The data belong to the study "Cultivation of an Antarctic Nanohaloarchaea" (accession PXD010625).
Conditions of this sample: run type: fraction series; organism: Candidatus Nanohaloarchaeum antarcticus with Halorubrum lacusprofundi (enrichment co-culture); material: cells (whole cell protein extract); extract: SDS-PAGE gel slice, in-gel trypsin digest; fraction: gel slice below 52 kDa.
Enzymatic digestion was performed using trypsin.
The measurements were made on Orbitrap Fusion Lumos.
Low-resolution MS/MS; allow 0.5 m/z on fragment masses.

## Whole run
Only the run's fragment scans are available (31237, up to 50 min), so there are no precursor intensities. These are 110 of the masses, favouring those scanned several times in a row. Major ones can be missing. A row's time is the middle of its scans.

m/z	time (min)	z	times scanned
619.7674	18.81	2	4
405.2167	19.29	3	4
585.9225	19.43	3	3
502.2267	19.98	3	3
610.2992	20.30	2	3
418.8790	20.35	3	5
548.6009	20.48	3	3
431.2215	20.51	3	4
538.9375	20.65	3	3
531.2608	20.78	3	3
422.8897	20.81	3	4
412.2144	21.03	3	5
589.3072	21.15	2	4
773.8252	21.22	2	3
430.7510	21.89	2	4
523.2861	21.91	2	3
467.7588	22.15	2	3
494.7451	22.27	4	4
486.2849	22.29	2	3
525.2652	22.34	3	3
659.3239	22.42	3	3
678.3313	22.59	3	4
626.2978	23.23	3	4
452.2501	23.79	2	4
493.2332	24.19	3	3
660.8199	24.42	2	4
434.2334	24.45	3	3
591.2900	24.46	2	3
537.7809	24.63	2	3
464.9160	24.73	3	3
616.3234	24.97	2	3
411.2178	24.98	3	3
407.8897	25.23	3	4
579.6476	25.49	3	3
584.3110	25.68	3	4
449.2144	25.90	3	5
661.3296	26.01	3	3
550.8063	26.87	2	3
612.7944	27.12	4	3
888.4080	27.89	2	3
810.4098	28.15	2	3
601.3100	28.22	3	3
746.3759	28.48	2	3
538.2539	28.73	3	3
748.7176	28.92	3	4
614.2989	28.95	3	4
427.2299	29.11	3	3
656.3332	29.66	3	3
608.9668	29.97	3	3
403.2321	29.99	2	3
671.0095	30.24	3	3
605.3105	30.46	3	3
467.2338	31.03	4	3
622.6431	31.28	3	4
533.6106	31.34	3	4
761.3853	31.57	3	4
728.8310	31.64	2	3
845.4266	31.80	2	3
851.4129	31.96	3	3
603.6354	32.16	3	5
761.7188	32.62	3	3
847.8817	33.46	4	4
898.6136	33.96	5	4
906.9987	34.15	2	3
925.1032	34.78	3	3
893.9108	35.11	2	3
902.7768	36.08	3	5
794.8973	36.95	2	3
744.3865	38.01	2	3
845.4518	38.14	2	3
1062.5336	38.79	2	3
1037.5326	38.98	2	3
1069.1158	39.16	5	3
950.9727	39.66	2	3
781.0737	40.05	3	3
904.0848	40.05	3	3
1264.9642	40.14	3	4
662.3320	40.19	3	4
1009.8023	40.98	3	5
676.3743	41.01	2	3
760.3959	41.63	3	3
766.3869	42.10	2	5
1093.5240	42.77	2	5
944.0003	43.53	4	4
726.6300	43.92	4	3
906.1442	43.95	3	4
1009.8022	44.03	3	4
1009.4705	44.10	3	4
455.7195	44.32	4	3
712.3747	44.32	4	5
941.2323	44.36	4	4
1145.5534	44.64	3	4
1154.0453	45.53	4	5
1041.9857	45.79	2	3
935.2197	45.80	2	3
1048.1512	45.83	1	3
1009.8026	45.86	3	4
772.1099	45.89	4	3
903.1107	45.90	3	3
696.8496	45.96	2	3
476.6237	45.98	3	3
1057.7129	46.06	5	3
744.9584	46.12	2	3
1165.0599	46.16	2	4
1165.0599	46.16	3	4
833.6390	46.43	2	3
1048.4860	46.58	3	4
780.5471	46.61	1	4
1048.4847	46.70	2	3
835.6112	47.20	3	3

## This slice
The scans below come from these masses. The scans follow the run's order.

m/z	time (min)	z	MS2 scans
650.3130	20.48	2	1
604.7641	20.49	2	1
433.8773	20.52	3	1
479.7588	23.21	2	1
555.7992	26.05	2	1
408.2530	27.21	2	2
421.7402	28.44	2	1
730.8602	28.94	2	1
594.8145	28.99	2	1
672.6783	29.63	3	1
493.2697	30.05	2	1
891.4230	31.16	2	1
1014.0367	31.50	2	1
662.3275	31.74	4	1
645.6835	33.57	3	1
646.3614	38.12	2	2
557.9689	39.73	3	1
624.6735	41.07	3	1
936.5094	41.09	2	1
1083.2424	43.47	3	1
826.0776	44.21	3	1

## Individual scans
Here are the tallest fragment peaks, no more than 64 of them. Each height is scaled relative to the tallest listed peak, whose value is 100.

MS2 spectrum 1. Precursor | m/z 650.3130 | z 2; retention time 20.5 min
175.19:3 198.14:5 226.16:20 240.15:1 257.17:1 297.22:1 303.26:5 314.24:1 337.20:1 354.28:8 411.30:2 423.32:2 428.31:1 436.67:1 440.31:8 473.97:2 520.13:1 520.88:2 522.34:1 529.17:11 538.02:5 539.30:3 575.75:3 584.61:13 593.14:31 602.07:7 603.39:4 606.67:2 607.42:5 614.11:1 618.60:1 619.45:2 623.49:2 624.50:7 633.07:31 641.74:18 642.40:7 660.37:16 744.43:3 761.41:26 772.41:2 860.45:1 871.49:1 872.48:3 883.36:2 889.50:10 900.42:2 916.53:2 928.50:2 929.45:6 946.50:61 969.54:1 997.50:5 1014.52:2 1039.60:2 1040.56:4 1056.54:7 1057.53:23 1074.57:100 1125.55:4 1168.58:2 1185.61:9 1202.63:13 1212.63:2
First choice: PQQGQTGYHQR
Match confidence: 99%
What each peak is: y1+ at 175.19; y2+ at 303.26; y3+ at 440.31; y4+ at 603.39; y5+ at 660.37; y6+ at 761.41; y7+ at 889.50; y8+ at 946.50; y9+ at 1074.57; y9++ at 538.02; y10+ at 1202.63; y10++ at 602.07; b2+ at 226.16; b3+ at 354.28; b4+ at 411.30; b5+ at 539.30; b8+ at 860.45; b9+ at 997.50; b10+ at 1125.55; y6-NH3+ at 744.43; y7-NH3+ at 872.48; y8-NH3+ at 929.45; y9-H2O+ at 1056.54; y9-NH3+ at 1057.53; y10-NH3+ at 1185.61; y10-H2O++ at 593.14; a2+ at 198.14

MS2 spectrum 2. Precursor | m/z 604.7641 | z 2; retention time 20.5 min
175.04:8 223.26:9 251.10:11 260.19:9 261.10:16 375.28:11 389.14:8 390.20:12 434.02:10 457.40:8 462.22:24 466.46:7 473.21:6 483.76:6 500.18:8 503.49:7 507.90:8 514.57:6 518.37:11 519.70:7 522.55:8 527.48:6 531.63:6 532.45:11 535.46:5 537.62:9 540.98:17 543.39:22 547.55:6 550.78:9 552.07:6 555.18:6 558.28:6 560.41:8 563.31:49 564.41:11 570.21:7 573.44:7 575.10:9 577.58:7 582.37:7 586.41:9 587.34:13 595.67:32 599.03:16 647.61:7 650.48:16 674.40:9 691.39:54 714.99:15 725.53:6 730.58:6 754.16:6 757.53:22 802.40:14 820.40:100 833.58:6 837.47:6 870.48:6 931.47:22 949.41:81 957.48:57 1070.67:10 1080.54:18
First choice: GAMEEQTSAER
Match confidence: 99%
What each peak is: y1+ at 175.04; y3+ at 375.28; y4+ at 462.22; y5+ at 563.31; y6+ at 691.39; y7+ at 820.40; y8+ at 949.41; y9+ at 1080.54; y9++ at 540.98; b3+ at 260.19; b4+ at 389.14; b5+ at 518.37; y6-NH3+ at 674.40; y7-H2O+ at 802.40; y8-H2O+ at 931.47; b5-H2O+ at 500.18; parent-H2O++ at 595.67; y5+ 13C at 564.41

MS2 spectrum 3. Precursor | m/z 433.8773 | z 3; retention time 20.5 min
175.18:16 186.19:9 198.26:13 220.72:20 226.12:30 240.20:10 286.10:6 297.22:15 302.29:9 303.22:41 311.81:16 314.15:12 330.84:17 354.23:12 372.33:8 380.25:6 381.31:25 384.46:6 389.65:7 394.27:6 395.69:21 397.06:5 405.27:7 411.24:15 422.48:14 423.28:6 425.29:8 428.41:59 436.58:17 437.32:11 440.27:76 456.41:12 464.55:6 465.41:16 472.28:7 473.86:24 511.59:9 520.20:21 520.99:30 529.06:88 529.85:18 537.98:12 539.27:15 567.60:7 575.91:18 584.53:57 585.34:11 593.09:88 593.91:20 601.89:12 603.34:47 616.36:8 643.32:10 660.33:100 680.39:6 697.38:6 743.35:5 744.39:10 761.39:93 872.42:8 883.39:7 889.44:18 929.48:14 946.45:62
The same neutral mass as scan 1, at another charge and at about the same time. Shared peaks include that scan's y3+, y4+, y5+, y6+, y7+, y8+, y9++ and y10++.
First choice: PQQGQTGYHQR
Match confidence: 99%
What each peak is: y1+ at 175.18; y2+ at 303.22; y3+ at 440.27; y4+ at 603.34; y4++ at 302.29; y5+ at 660.33; y5++ at 330.84; y6+ at 761.39; y6++ at 381.31; y7+ at 889.44; y8+ at 946.45; y8++ at 473.86; y9++ at 537.98; y10++ at 601.89; b2+ at 226.12; b3+ at 354.23; b4+ at 411.24; b5+ at 539.27; b7+ at 697.38; y2-NH3+ at 286.10; y5-NH3+ at 643.32; y6-H2O+ at 743.35; y6-NH3+ at 744.39; y6-H2O++ at 372.33; y7-NH3+ at 872.42; y8-NH3+ at 929.48; b4-NH3+ at 394.27; b6-H2O++ at 311.81; b7-NH3+ at 680.39; y3++ or y5+++ at 220.72

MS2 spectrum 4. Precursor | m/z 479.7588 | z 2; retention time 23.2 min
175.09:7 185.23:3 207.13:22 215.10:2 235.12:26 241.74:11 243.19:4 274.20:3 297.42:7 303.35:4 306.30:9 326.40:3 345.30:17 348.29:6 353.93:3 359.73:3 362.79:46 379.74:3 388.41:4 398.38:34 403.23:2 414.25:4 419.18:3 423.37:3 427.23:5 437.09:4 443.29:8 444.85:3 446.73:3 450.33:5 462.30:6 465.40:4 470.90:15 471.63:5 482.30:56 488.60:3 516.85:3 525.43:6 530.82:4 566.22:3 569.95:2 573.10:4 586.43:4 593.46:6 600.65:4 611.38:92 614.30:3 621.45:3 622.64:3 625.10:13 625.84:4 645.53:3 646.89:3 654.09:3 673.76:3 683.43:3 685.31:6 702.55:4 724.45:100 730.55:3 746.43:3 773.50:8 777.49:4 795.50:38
First choice: YAIEHAVR
Match confidence: 99%
What each peak is: y1+ at 175.09; y2+ at 274.20; y3+ at 345.30; y4+ at 482.30; y4++ at 241.74; y5+ at 611.38; y5++ at 306.30; y6+ at 724.45; y6++ at 362.79; y7+ at 795.50; y7++ at 398.38; b2+ at 235.12; b3+ at 348.29; b5+ at 614.30; b6+ at 685.31; y7-H2O+ at 777.49; a2+ at 207.13; parent-H2O++ at 470.90

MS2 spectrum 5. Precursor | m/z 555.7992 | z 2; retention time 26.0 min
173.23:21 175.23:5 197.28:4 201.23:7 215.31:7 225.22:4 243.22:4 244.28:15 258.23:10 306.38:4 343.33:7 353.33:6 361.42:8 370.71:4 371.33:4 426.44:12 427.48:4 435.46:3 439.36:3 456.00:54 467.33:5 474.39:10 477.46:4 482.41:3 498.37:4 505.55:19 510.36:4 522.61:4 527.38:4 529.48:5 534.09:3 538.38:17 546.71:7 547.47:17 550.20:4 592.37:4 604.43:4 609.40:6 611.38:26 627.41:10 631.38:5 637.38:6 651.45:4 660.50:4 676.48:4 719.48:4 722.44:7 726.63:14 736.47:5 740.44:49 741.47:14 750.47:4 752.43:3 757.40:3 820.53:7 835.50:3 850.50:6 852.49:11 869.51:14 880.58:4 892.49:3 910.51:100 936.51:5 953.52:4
First choice: TVGIEHLADR
Match confidence: 99%
What each peak is: y1+ at 175.23; y4+ at 474.39; y5+ at 611.38; y6+ at 740.44; y8+ at 910.51; y8++ at 456.00; y9++ at 505.55; b2+ at 201.23; b3+ at 258.23; b4+ at 371.33; b6+ at 637.38; b7+ at 750.47; b9+ at 936.51; y7-H2O+ at 835.50; y8-H2O+ at 892.49; b4-H2O+ at 353.33; b5-H2O+ at 482.41; a2+ at 173.23; a6+ at 609.40; y6+ 13C at 741.47

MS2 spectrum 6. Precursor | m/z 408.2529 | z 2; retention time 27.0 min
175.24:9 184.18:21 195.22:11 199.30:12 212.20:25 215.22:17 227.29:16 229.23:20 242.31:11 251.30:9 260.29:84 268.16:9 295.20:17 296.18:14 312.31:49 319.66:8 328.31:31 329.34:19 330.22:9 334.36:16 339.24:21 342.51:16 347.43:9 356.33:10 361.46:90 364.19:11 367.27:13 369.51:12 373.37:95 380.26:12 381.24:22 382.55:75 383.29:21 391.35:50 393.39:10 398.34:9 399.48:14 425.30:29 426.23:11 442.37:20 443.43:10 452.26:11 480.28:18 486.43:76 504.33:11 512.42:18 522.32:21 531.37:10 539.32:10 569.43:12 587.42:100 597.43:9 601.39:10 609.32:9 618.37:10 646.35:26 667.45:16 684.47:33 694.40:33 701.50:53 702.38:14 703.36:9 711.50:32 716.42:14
First choice: NNTLIIK
Match confidence: 70%
Close rivals: NNTLILK, probability 30%
Mass alone cannot separate the I and L versions.
What each peak is for the first candidate: y2+ at 260.29; y3+ at 373.37; y4+ at 486.43; y5+ at 587.42; y6+ at 701.50; b2+ at 229.23; b3+ at 330.22; y3-NH3+ at 356.33; y5-H2O+ at 569.43; b2-NH3+ at 212.20; b4-H2O+ at 425.30; b5-NH3+ at 539.32; parent-H2O++ at 399.48; y6+ 13C at 702.38

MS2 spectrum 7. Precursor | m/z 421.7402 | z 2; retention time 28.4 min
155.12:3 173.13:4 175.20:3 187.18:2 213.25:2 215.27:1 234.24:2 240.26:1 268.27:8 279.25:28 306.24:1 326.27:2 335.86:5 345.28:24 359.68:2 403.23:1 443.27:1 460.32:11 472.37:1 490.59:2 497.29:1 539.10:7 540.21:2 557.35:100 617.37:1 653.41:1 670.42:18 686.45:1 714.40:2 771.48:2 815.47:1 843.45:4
First choice: ATLPDLGR
Match confidence: 99%
What each peak is: y1+ at 175.20; y3+ at 345.28; y4+ at 460.32; y5+ at 557.35; y5++ at 279.25; y6+ at 670.42; y6++ at 335.86; b2+ at 173.13; b2-H2O+ at 155.12; b3-H2O+ at 268.27

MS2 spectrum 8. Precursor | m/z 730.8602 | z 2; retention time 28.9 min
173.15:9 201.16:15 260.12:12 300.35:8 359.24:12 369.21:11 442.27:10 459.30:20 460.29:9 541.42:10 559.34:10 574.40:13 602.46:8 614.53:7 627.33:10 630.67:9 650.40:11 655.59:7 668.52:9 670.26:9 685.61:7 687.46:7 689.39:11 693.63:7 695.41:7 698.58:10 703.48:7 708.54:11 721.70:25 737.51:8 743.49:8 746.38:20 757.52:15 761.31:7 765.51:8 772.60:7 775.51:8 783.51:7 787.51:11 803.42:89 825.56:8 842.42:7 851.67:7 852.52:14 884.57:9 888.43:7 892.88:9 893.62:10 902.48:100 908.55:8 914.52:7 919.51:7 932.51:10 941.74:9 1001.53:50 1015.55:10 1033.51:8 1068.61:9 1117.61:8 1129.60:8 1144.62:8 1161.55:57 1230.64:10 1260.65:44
First choice: TVVC[Carbamidomethyl]VVGGDDGLNR
Match confidence: 99%
What each peak is: y4+ at 459.30; y5+ at 574.40; y6+ at 689.39; y7+ at 746.38; y8+ at 803.42; y9+ at 902.48; y10+ at 1001.53; y11+ at 1161.55; y12+ at 1260.65; b2+ at 201.16; b3+ at 300.35; b4+ at 460.29; b5+ at 559.34; b8+ at 772.60; b5-H2O+ at 541.42; a2+ at 173.15; a7+ at 687.46; b4-H2O+ or y4-NH3+ at 442.27

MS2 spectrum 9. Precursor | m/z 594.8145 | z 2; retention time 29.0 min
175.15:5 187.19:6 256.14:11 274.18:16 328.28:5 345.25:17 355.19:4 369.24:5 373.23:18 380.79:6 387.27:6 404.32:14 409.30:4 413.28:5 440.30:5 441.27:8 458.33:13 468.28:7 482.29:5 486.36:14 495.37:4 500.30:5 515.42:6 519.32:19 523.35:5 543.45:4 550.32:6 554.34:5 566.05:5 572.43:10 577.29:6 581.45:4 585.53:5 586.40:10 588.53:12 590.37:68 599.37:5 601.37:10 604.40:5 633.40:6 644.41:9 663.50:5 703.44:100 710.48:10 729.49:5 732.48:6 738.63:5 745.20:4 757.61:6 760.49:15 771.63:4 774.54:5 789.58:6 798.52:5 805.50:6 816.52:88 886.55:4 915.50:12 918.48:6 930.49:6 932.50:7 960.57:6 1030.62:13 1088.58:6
First choice: GTDVLIADTAGR
Match confidence: 99%
What each peak is: y1+ at 175.15; y4+ at 404.32; y5+ at 519.32; y6+ at 590.37; y7+ at 703.44; y8+ at 816.52; y9+ at 915.50; y10+ at 1030.62; b3+ at 274.18; b4+ at 373.23; b5+ at 486.36; b6+ at 599.37; b9+ at 886.55; y4-NH3+ at 387.27; y6-H2O+ at 572.43; y8-H2O+ at 798.52; b3-H2O+ at 256.14; b4-H2O+ at 355.19; b5-H2O+ at 468.28; b6-H2O+ at 581.45; a4+ at 345.25; a5+ or y9++ at 458.33

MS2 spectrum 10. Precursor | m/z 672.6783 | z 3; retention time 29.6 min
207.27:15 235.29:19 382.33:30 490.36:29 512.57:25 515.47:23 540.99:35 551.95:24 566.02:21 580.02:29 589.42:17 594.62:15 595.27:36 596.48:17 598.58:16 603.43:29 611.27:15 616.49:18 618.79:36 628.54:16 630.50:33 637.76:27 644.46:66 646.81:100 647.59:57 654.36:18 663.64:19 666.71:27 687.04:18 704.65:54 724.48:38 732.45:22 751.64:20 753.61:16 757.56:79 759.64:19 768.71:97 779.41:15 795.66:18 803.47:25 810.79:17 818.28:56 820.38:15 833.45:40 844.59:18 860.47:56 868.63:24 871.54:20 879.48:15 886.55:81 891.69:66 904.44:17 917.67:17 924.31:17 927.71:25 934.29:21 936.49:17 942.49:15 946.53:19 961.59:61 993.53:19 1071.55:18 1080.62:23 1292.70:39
First choice: YAFVKDPDGHEIEIVQR
Match confidence: 99%
What each peak is: y4+ at 515.47; y5+ at 644.46; y6+ at 757.56; y7+ at 886.55; y8++ at 512.57; y9+ at 1080.62; y9++ at 540.99; y10++ at 598.58; y11+ at 1292.70; y11++ at 646.81; y12++ at 704.65; y13++ at 768.71; y14++ at 818.28; y15++ at 891.69; y16+++ at 618.79; b2+ at 235.29; b3+ at 382.33; b6+ at 724.48; b8+ at 936.49; b9+ at 993.53; b10++ at 566.02; b11++ at 630.50; b12++ at 687.04; b13++ at 751.64; y7-H2O+ at 868.63; y13-H2O++ at 759.64; b7-H2O+ at 803.47; a2+ at 207.27; parent-H2O+++ at 666.71

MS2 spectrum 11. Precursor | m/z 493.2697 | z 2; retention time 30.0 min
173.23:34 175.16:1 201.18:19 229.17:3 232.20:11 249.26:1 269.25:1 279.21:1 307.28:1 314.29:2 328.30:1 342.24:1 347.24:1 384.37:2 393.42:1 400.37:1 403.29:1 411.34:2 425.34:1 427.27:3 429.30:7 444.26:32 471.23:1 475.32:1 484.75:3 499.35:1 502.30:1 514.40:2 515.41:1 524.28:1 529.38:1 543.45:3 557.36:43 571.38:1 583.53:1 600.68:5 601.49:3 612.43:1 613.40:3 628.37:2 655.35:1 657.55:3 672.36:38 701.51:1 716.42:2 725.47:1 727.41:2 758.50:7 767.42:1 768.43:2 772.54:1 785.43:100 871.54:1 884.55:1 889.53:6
First choice: TVLDIPDGR
Match confidence: 99%
What each peak is: y2+ at 232.20; y4+ at 444.26; y5+ at 557.36; y6+ at 672.36; y7+ at 785.43; b2+ at 201.18; b3+ at 314.29; b4+ at 429.30; y4-NH3+ at 427.27; y7-NH3+ at 768.43; b4-H2O+ at 411.34; a2+ at 173.23

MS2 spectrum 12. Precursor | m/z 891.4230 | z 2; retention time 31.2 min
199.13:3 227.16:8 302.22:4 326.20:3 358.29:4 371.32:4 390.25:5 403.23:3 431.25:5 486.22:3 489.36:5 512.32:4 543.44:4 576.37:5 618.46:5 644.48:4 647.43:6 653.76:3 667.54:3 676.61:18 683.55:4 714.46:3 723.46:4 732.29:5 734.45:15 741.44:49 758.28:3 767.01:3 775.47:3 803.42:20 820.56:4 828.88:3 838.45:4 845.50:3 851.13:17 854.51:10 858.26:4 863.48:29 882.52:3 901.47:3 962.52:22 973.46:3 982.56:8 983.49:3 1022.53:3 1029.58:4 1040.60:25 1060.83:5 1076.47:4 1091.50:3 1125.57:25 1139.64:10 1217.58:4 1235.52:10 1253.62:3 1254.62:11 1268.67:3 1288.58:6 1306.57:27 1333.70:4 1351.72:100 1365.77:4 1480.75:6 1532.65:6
First choice: LGMEPEYVESASGVTGR
Match confidence: 99%
What each peak is: y5+ at 489.36; y6+ at 576.37; y7+ at 647.43; y8+ at 734.45; y9+ at 863.48; y10+ at 962.52; y11+ at 1125.57; y12+ at 1254.62; y13+ at 1351.72; y13++ at 676.61; y14+ at 1480.75; b3+ at 302.22; b4+ at 431.25; y9-H2O+ at 845.50; y13-H2O+ at 1333.70; b7-NH3+ at 803.42; b8-H2O+ at 901.47; b15-H2O+ at 1532.65; a4+ at 403.23; parent-H2O++ at 882.52

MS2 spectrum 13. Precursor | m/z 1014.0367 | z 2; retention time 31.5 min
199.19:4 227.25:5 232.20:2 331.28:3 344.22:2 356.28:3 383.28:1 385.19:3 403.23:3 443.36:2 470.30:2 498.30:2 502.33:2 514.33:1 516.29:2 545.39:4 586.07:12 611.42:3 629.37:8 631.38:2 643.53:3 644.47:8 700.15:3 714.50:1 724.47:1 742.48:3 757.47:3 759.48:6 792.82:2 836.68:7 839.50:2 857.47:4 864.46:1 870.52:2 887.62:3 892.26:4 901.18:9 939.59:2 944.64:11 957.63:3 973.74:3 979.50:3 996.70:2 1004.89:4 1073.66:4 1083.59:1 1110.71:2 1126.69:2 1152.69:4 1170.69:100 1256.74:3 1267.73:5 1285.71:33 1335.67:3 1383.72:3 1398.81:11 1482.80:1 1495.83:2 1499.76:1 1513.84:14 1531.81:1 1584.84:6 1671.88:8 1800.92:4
First choice: unidentified

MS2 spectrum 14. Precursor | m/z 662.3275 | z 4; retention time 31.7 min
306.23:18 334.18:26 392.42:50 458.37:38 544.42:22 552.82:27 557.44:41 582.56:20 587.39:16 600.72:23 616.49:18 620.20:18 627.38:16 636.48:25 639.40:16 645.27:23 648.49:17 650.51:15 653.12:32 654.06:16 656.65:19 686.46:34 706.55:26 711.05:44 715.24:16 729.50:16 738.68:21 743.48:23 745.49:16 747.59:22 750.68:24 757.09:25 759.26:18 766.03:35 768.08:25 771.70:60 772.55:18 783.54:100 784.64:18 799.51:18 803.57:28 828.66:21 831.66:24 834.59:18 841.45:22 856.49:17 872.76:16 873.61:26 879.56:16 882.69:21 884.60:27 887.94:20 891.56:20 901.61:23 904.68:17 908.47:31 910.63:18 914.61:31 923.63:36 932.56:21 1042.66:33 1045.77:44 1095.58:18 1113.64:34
First choice: FWVAEHHGM[Oxidation]GDHLAGTTPEVLLGR
Match confidence: 98%
What each peak is: y4+ at 458.37; y5+ at 557.44; y6+ at 686.46; y7+ at 783.54; y7++ at 392.42; y8+ at 884.60; y10+ at 1042.66; y11+ at 1113.64; b2+ at 334.18; b12++ at 711.05; b15++ at 831.66; b17++ at 932.56; b19++ at 1045.77; b17-H2O++ at 923.63; a2+ at 306.23; y7+ 13C at 784.64

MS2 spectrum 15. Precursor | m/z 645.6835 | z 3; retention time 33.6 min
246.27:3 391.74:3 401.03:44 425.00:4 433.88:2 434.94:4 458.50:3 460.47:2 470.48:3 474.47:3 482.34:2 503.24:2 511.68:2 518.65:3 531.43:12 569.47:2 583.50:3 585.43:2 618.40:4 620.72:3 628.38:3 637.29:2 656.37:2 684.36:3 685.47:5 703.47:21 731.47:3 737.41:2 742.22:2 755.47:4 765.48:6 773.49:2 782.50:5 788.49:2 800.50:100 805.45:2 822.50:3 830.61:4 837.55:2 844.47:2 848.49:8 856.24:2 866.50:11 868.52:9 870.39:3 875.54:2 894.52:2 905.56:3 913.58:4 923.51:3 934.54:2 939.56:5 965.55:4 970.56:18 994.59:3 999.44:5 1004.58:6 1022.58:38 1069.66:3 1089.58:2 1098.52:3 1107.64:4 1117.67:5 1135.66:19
First choice: KYAGPTFTVGLPGDGTVVR
Match confidence: 99%
What each peak is: y5+ at 531.43; y7+ at 703.47; y8+ at 800.50; y8++ at 401.03; y9+ at 913.58; y10+ at 970.56; y11+ at 1069.66; b6+ at 618.40; b7+ at 765.48; b8+ at 866.50; b9+ at 965.55; b10+ at 1022.58; b11+ at 1135.66; b15++ at 731.47; y6-H2O+ at 628.38; y7-H2O+ at 685.47; b8-H2O+ at 848.49; b10-H2O+ at 1004.58; b11-H2O+ at 1117.67

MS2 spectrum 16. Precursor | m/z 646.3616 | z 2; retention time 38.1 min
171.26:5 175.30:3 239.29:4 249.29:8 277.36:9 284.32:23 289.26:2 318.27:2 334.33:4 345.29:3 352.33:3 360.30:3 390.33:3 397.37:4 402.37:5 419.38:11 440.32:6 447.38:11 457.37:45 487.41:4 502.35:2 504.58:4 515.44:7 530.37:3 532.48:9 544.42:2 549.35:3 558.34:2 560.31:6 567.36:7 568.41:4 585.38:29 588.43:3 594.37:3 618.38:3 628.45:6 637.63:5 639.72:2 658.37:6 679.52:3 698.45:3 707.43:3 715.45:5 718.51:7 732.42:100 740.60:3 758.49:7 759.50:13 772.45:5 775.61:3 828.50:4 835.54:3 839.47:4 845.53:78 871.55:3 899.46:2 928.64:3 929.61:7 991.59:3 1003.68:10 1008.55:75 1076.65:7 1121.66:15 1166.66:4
First choice: GLLYLFQPANR
Match confidence: 99%
What each peak is: y1+ at 175.30; y2+ at 289.26; y3+ at 360.30; y4+ at 457.37; y5+ at 585.38; y6+ at 732.42; y7+ at 845.53; y8+ at 1008.55; y9+ at 1121.66; b2+ at 171.26; b3+ at 284.32; b4+ at 447.38; b5+ at 560.31; b6+ at 707.43; b7+ at 835.54; b9+ at 1003.68; y4-NH3+ at 440.32; y6-NH3+ at 715.45; y7-NH3+ at 828.50; y8-NH3+ at 991.59; a4+ at 419.38; a5+ at 532.48; a6+ at 679.52

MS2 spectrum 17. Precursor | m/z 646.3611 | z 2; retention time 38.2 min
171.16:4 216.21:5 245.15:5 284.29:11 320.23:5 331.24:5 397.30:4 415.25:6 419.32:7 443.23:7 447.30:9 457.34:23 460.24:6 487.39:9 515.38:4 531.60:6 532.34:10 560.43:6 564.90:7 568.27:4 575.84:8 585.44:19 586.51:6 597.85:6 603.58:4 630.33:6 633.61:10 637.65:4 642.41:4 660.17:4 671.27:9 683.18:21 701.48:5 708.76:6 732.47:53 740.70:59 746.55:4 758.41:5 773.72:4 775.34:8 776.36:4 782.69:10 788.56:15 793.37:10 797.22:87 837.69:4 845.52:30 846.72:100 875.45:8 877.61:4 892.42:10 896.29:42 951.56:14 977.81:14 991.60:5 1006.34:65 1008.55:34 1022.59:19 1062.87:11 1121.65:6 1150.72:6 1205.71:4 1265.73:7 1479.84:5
The same precursor as scan 16 and at about the same time. The peaks in common include that scan's b4+, b5+, y4+, y5+, y6+, y7+, y8+ and y9+.
First choice: GLLYLFQPANR
Match confidence: 99%
What each peak is: y4+ at 457.34; y5+ at 585.44; y6+ at 732.47; y7+ at 845.52; y8+ at 1008.55; y9+ at 1121.65; b2+ at 171.16; b3+ at 284.29; b4+ at 447.30; b5+ at 560.43; y5-NH3+ at 568.27; y8-NH3+ at 991.60; a4+ at 419.32; a5+ at 532.34; parent-H2O++ at 637.65; y5+ 13C at 586.51

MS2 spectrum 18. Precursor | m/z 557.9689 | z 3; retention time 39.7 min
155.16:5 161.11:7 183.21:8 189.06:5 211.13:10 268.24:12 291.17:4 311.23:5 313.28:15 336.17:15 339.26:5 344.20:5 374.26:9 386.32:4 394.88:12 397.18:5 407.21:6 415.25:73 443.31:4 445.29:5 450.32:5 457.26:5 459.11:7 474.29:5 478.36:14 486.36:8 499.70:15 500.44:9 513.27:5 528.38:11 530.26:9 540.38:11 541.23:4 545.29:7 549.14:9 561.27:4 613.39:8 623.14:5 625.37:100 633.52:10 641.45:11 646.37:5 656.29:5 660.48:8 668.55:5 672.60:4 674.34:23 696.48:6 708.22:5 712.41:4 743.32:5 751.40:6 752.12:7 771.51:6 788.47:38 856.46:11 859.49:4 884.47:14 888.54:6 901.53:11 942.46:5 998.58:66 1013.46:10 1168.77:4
First choice: GMFAPGLPLYPLPGGGK
Match confidence: 99%
What each peak is: y5+ at 415.25; y6+ at 528.38; y7+ at 625.37; y7++ at 313.28; y8+ at 788.47; y8++ at 394.88; y9+ at 901.53; y10+ at 998.58; y10++ at 499.70; y12+ at 1168.77; y13++ at 633.52; b2+ at 189.06; b3+ at 336.17; b4+ at 407.21; b6+ at 561.27; b7+ at 674.34; b9+ at 884.47; b7-H2O+ at 656.29; a2+ at 161.11; a7+ at 646.37; a9+ at 856.46

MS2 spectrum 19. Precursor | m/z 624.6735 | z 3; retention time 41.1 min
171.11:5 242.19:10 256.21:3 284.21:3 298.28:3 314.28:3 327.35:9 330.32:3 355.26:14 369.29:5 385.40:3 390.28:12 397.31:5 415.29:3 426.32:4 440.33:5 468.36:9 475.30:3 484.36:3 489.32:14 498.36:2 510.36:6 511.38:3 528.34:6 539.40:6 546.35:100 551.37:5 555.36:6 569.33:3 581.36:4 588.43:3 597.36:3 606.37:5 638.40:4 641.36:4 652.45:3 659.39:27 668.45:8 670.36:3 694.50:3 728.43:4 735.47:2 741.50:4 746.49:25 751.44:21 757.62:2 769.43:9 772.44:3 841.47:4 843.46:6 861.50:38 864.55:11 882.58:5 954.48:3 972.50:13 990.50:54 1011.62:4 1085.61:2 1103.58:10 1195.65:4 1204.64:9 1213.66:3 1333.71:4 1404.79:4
First choice: VAAIIAETIEDSLGVNTR
Match confidence: 99%
What each peak is: y3+ at 390.28; y4+ at 489.32; y5+ at 546.35; y6+ at 659.39; y6++ at 330.32; y7+ at 746.49; y8+ at 861.50; y9+ at 990.50; y10+ at 1103.58; y11+ at 1204.64; y12+ at 1333.71; y13+ at 1404.79; b2+ at 171.11; b3+ at 242.19; b4+ at 355.26; b5+ at 468.36; b6+ at 539.40; b7+ at 668.45; b8+ at 769.43; b9+ at 882.58; b10+ at 1011.62; b12+ at 1213.66; y5-H2O+ at 528.34; y6-H2O+ at 641.36; y7-H2O+ at 728.43; y8-H2O+ at 843.46; y9-H2O+ at 972.50; y10-H2O+ at 1085.61; b8-H2O+ at 751.44; b9-H2O+ at 864.55; b12-H2O+ at 1195.65; a4+ at 327.35; a5+ at 440.33; a8+ at 741.50

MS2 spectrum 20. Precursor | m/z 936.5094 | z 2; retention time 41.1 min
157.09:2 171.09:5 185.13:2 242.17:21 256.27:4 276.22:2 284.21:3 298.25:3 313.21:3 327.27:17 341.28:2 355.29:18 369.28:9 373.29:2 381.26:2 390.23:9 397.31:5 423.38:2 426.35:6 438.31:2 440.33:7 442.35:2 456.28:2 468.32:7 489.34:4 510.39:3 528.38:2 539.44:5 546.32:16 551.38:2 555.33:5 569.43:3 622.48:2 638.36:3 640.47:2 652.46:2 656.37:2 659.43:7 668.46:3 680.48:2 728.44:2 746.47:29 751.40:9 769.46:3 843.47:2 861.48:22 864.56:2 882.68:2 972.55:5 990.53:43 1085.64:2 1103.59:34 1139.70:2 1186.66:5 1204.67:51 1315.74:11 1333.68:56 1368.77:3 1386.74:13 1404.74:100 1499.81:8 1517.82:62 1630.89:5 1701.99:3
Same neutral mass as scan 19, in a different charge state and at about the same time. Shared peaks include scan 19's y6+, y7+, y8+, y9+, y10+, y11+, y12+ and y13+.
First choice: VAAIIAETIEDSLGVNTR
Match confidence: 99%
What each peak is: y2+ at 276.22; y3+ at 390.23; y4+ at 489.34; y5+ at 546.32; y6+ at 659.43; y7+ at 746.47; y8+ at 861.48; y9+ at 990.53; y10+ at 1103.59; y11+ at 1204.67; y12+ at 1333.68; y13+ at 1404.74; y14+ at 1517.82; y15+ at 1630.89; y16+ at 1701.99; b2+ at 171.09; b3+ at 242.17; b4+ at 355.29; b5+ at 468.32; b6+ at 539.44; b7+ at 668.46; b8+ at 769.46; b9+ at 882.68; y3-NH3+ at 373.29; y7-H2O+ at 728.44; y8-H2O+ at 843.47; y9-H2O+ at 972.55; y10-H2O+ at 1085.64; y11-H2O+ at 1186.66; y12-H2O+ at 1315.74; y13-H2O+ at 1386.74; y14-H2O+ at 1499.81; b8-H2O+ at 751.40; b9-H2O+ at 864.56; a4+ at 327.27; a5+ at 440.33; a7+ at 640.47

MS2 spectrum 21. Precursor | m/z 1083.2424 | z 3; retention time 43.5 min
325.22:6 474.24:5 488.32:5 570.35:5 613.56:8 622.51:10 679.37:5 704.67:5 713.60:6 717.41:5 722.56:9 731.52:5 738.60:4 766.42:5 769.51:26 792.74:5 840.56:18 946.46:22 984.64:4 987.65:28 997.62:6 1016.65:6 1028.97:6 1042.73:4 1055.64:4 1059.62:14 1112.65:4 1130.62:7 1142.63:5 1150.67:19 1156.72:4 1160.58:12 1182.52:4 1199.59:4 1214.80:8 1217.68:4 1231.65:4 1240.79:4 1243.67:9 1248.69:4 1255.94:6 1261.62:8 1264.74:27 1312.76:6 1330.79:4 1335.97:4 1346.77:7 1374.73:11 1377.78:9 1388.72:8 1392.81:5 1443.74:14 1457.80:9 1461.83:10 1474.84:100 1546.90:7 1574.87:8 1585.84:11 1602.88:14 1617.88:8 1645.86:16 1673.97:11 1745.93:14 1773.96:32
First choice: LRGNEFGGDITTLSLAQPLNYFAPVVALDR
Match confidence: 99%
What each peak is: y4+ at 474.24; y7+ at 769.51; y8+ at 840.56; y9+ at 987.65; y10+ at 1150.67; y11+ at 1264.74; y12+ at 1377.78; y13+ at 1474.84; y14+ at 1602.88; y15+ at 1673.97; b5+ at 570.35; b6+ at 717.41; b9+ at 946.46; b10+ at 1059.62; b11+ at 1160.58; b12+ at 1261.62; b13+ at 1374.73; b14++ at 731.52; b15+ at 1574.87; b16+ at 1645.86; b17+ at 1773.96; y13-NH3+ at 1457.80; y14-NH3+ at 1585.84; y25-H2O++ at 1330.79; b12-H2O+ at 1243.67; b12-H2O++ at 622.51; b14-H2O+ at 1443.74; b14-H2O++ at 722.56; a13+ at 1346.77; a17+ at 1745.93

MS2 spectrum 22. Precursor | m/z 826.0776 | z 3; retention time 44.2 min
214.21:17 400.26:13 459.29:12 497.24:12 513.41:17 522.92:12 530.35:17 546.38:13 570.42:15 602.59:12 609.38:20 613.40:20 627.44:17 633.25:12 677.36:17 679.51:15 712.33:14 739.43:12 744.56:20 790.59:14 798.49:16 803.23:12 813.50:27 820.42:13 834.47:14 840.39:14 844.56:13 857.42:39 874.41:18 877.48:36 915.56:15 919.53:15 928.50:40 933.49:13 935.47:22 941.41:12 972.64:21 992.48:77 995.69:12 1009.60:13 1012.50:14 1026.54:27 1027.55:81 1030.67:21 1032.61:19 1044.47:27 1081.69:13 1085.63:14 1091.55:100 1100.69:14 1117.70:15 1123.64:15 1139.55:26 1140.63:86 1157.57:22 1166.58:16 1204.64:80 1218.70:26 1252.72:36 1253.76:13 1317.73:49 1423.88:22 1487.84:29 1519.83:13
First choice: QIC[Carbamidomethyl]QDNDIGLIIVDSLM[Oxidation]AHFR isolated at M+2
Match confidence: 99%
What each peak is: y3+ at 459.29; y4+ at 530.35; y5+ at 677.36; y7+ at 877.48; y8+ at 992.48; y9+ at 1091.55; y9++ at 546.38; y10+ at 1204.64; y11+ at 1317.73; y13+ at 1487.84; y13++ at 744.56; y16++ at 915.56; b7+ at 874.41; b9+ at 1044.47; b9++ at 522.92; b10+ at 1157.57; b7-NH3+ at 857.42; b9-H2O+ at 1026.54; b10-H2O+ at 1139.55; b10-H2O++ at 570.42; a2+ at 214.21; b14-H2O++ or y6+ at 790.59

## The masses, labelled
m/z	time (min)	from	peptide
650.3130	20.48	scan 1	PQQGQTGYHQR
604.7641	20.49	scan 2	GAMEEQTSAER
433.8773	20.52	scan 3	PQQGQTGYHQR
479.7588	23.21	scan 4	YAIEHAVR
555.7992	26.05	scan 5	TVGIEHLADR
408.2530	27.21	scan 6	NNTLIIK (I or L uncertain)
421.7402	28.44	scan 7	ATLPDLGR
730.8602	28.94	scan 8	TVVC[Carbamidomethyl]VVGGDDGLNR
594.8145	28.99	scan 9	GTDVLIADTAGR
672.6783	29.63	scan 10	YAFVKDPDGHEIEIVQR
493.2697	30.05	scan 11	TVLDIPDGR
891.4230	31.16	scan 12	LGMEPEYVESASGVTGR
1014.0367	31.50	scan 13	unknown
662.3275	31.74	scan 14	FWVAEHHGM[Oxidation]GDHLAGTTPEVLLGR
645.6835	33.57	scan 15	KYAGPTFTVGLPGDGTVVR
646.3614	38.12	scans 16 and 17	GLLYLFQPANR
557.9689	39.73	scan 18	GMFAPGLPLYPLPGGGK
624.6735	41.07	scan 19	VAAIIAETIEDSLGVNTR
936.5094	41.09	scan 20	VAAIIAETIEDSLGVNTR
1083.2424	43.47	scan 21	LRGNEFGGDITTLSLAQPLNYFAPVVALDR
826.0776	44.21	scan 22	QIC[Carbamidomethyl]QDNDIGLIIVDSLM[Oxidation]AHFR isolated at M+2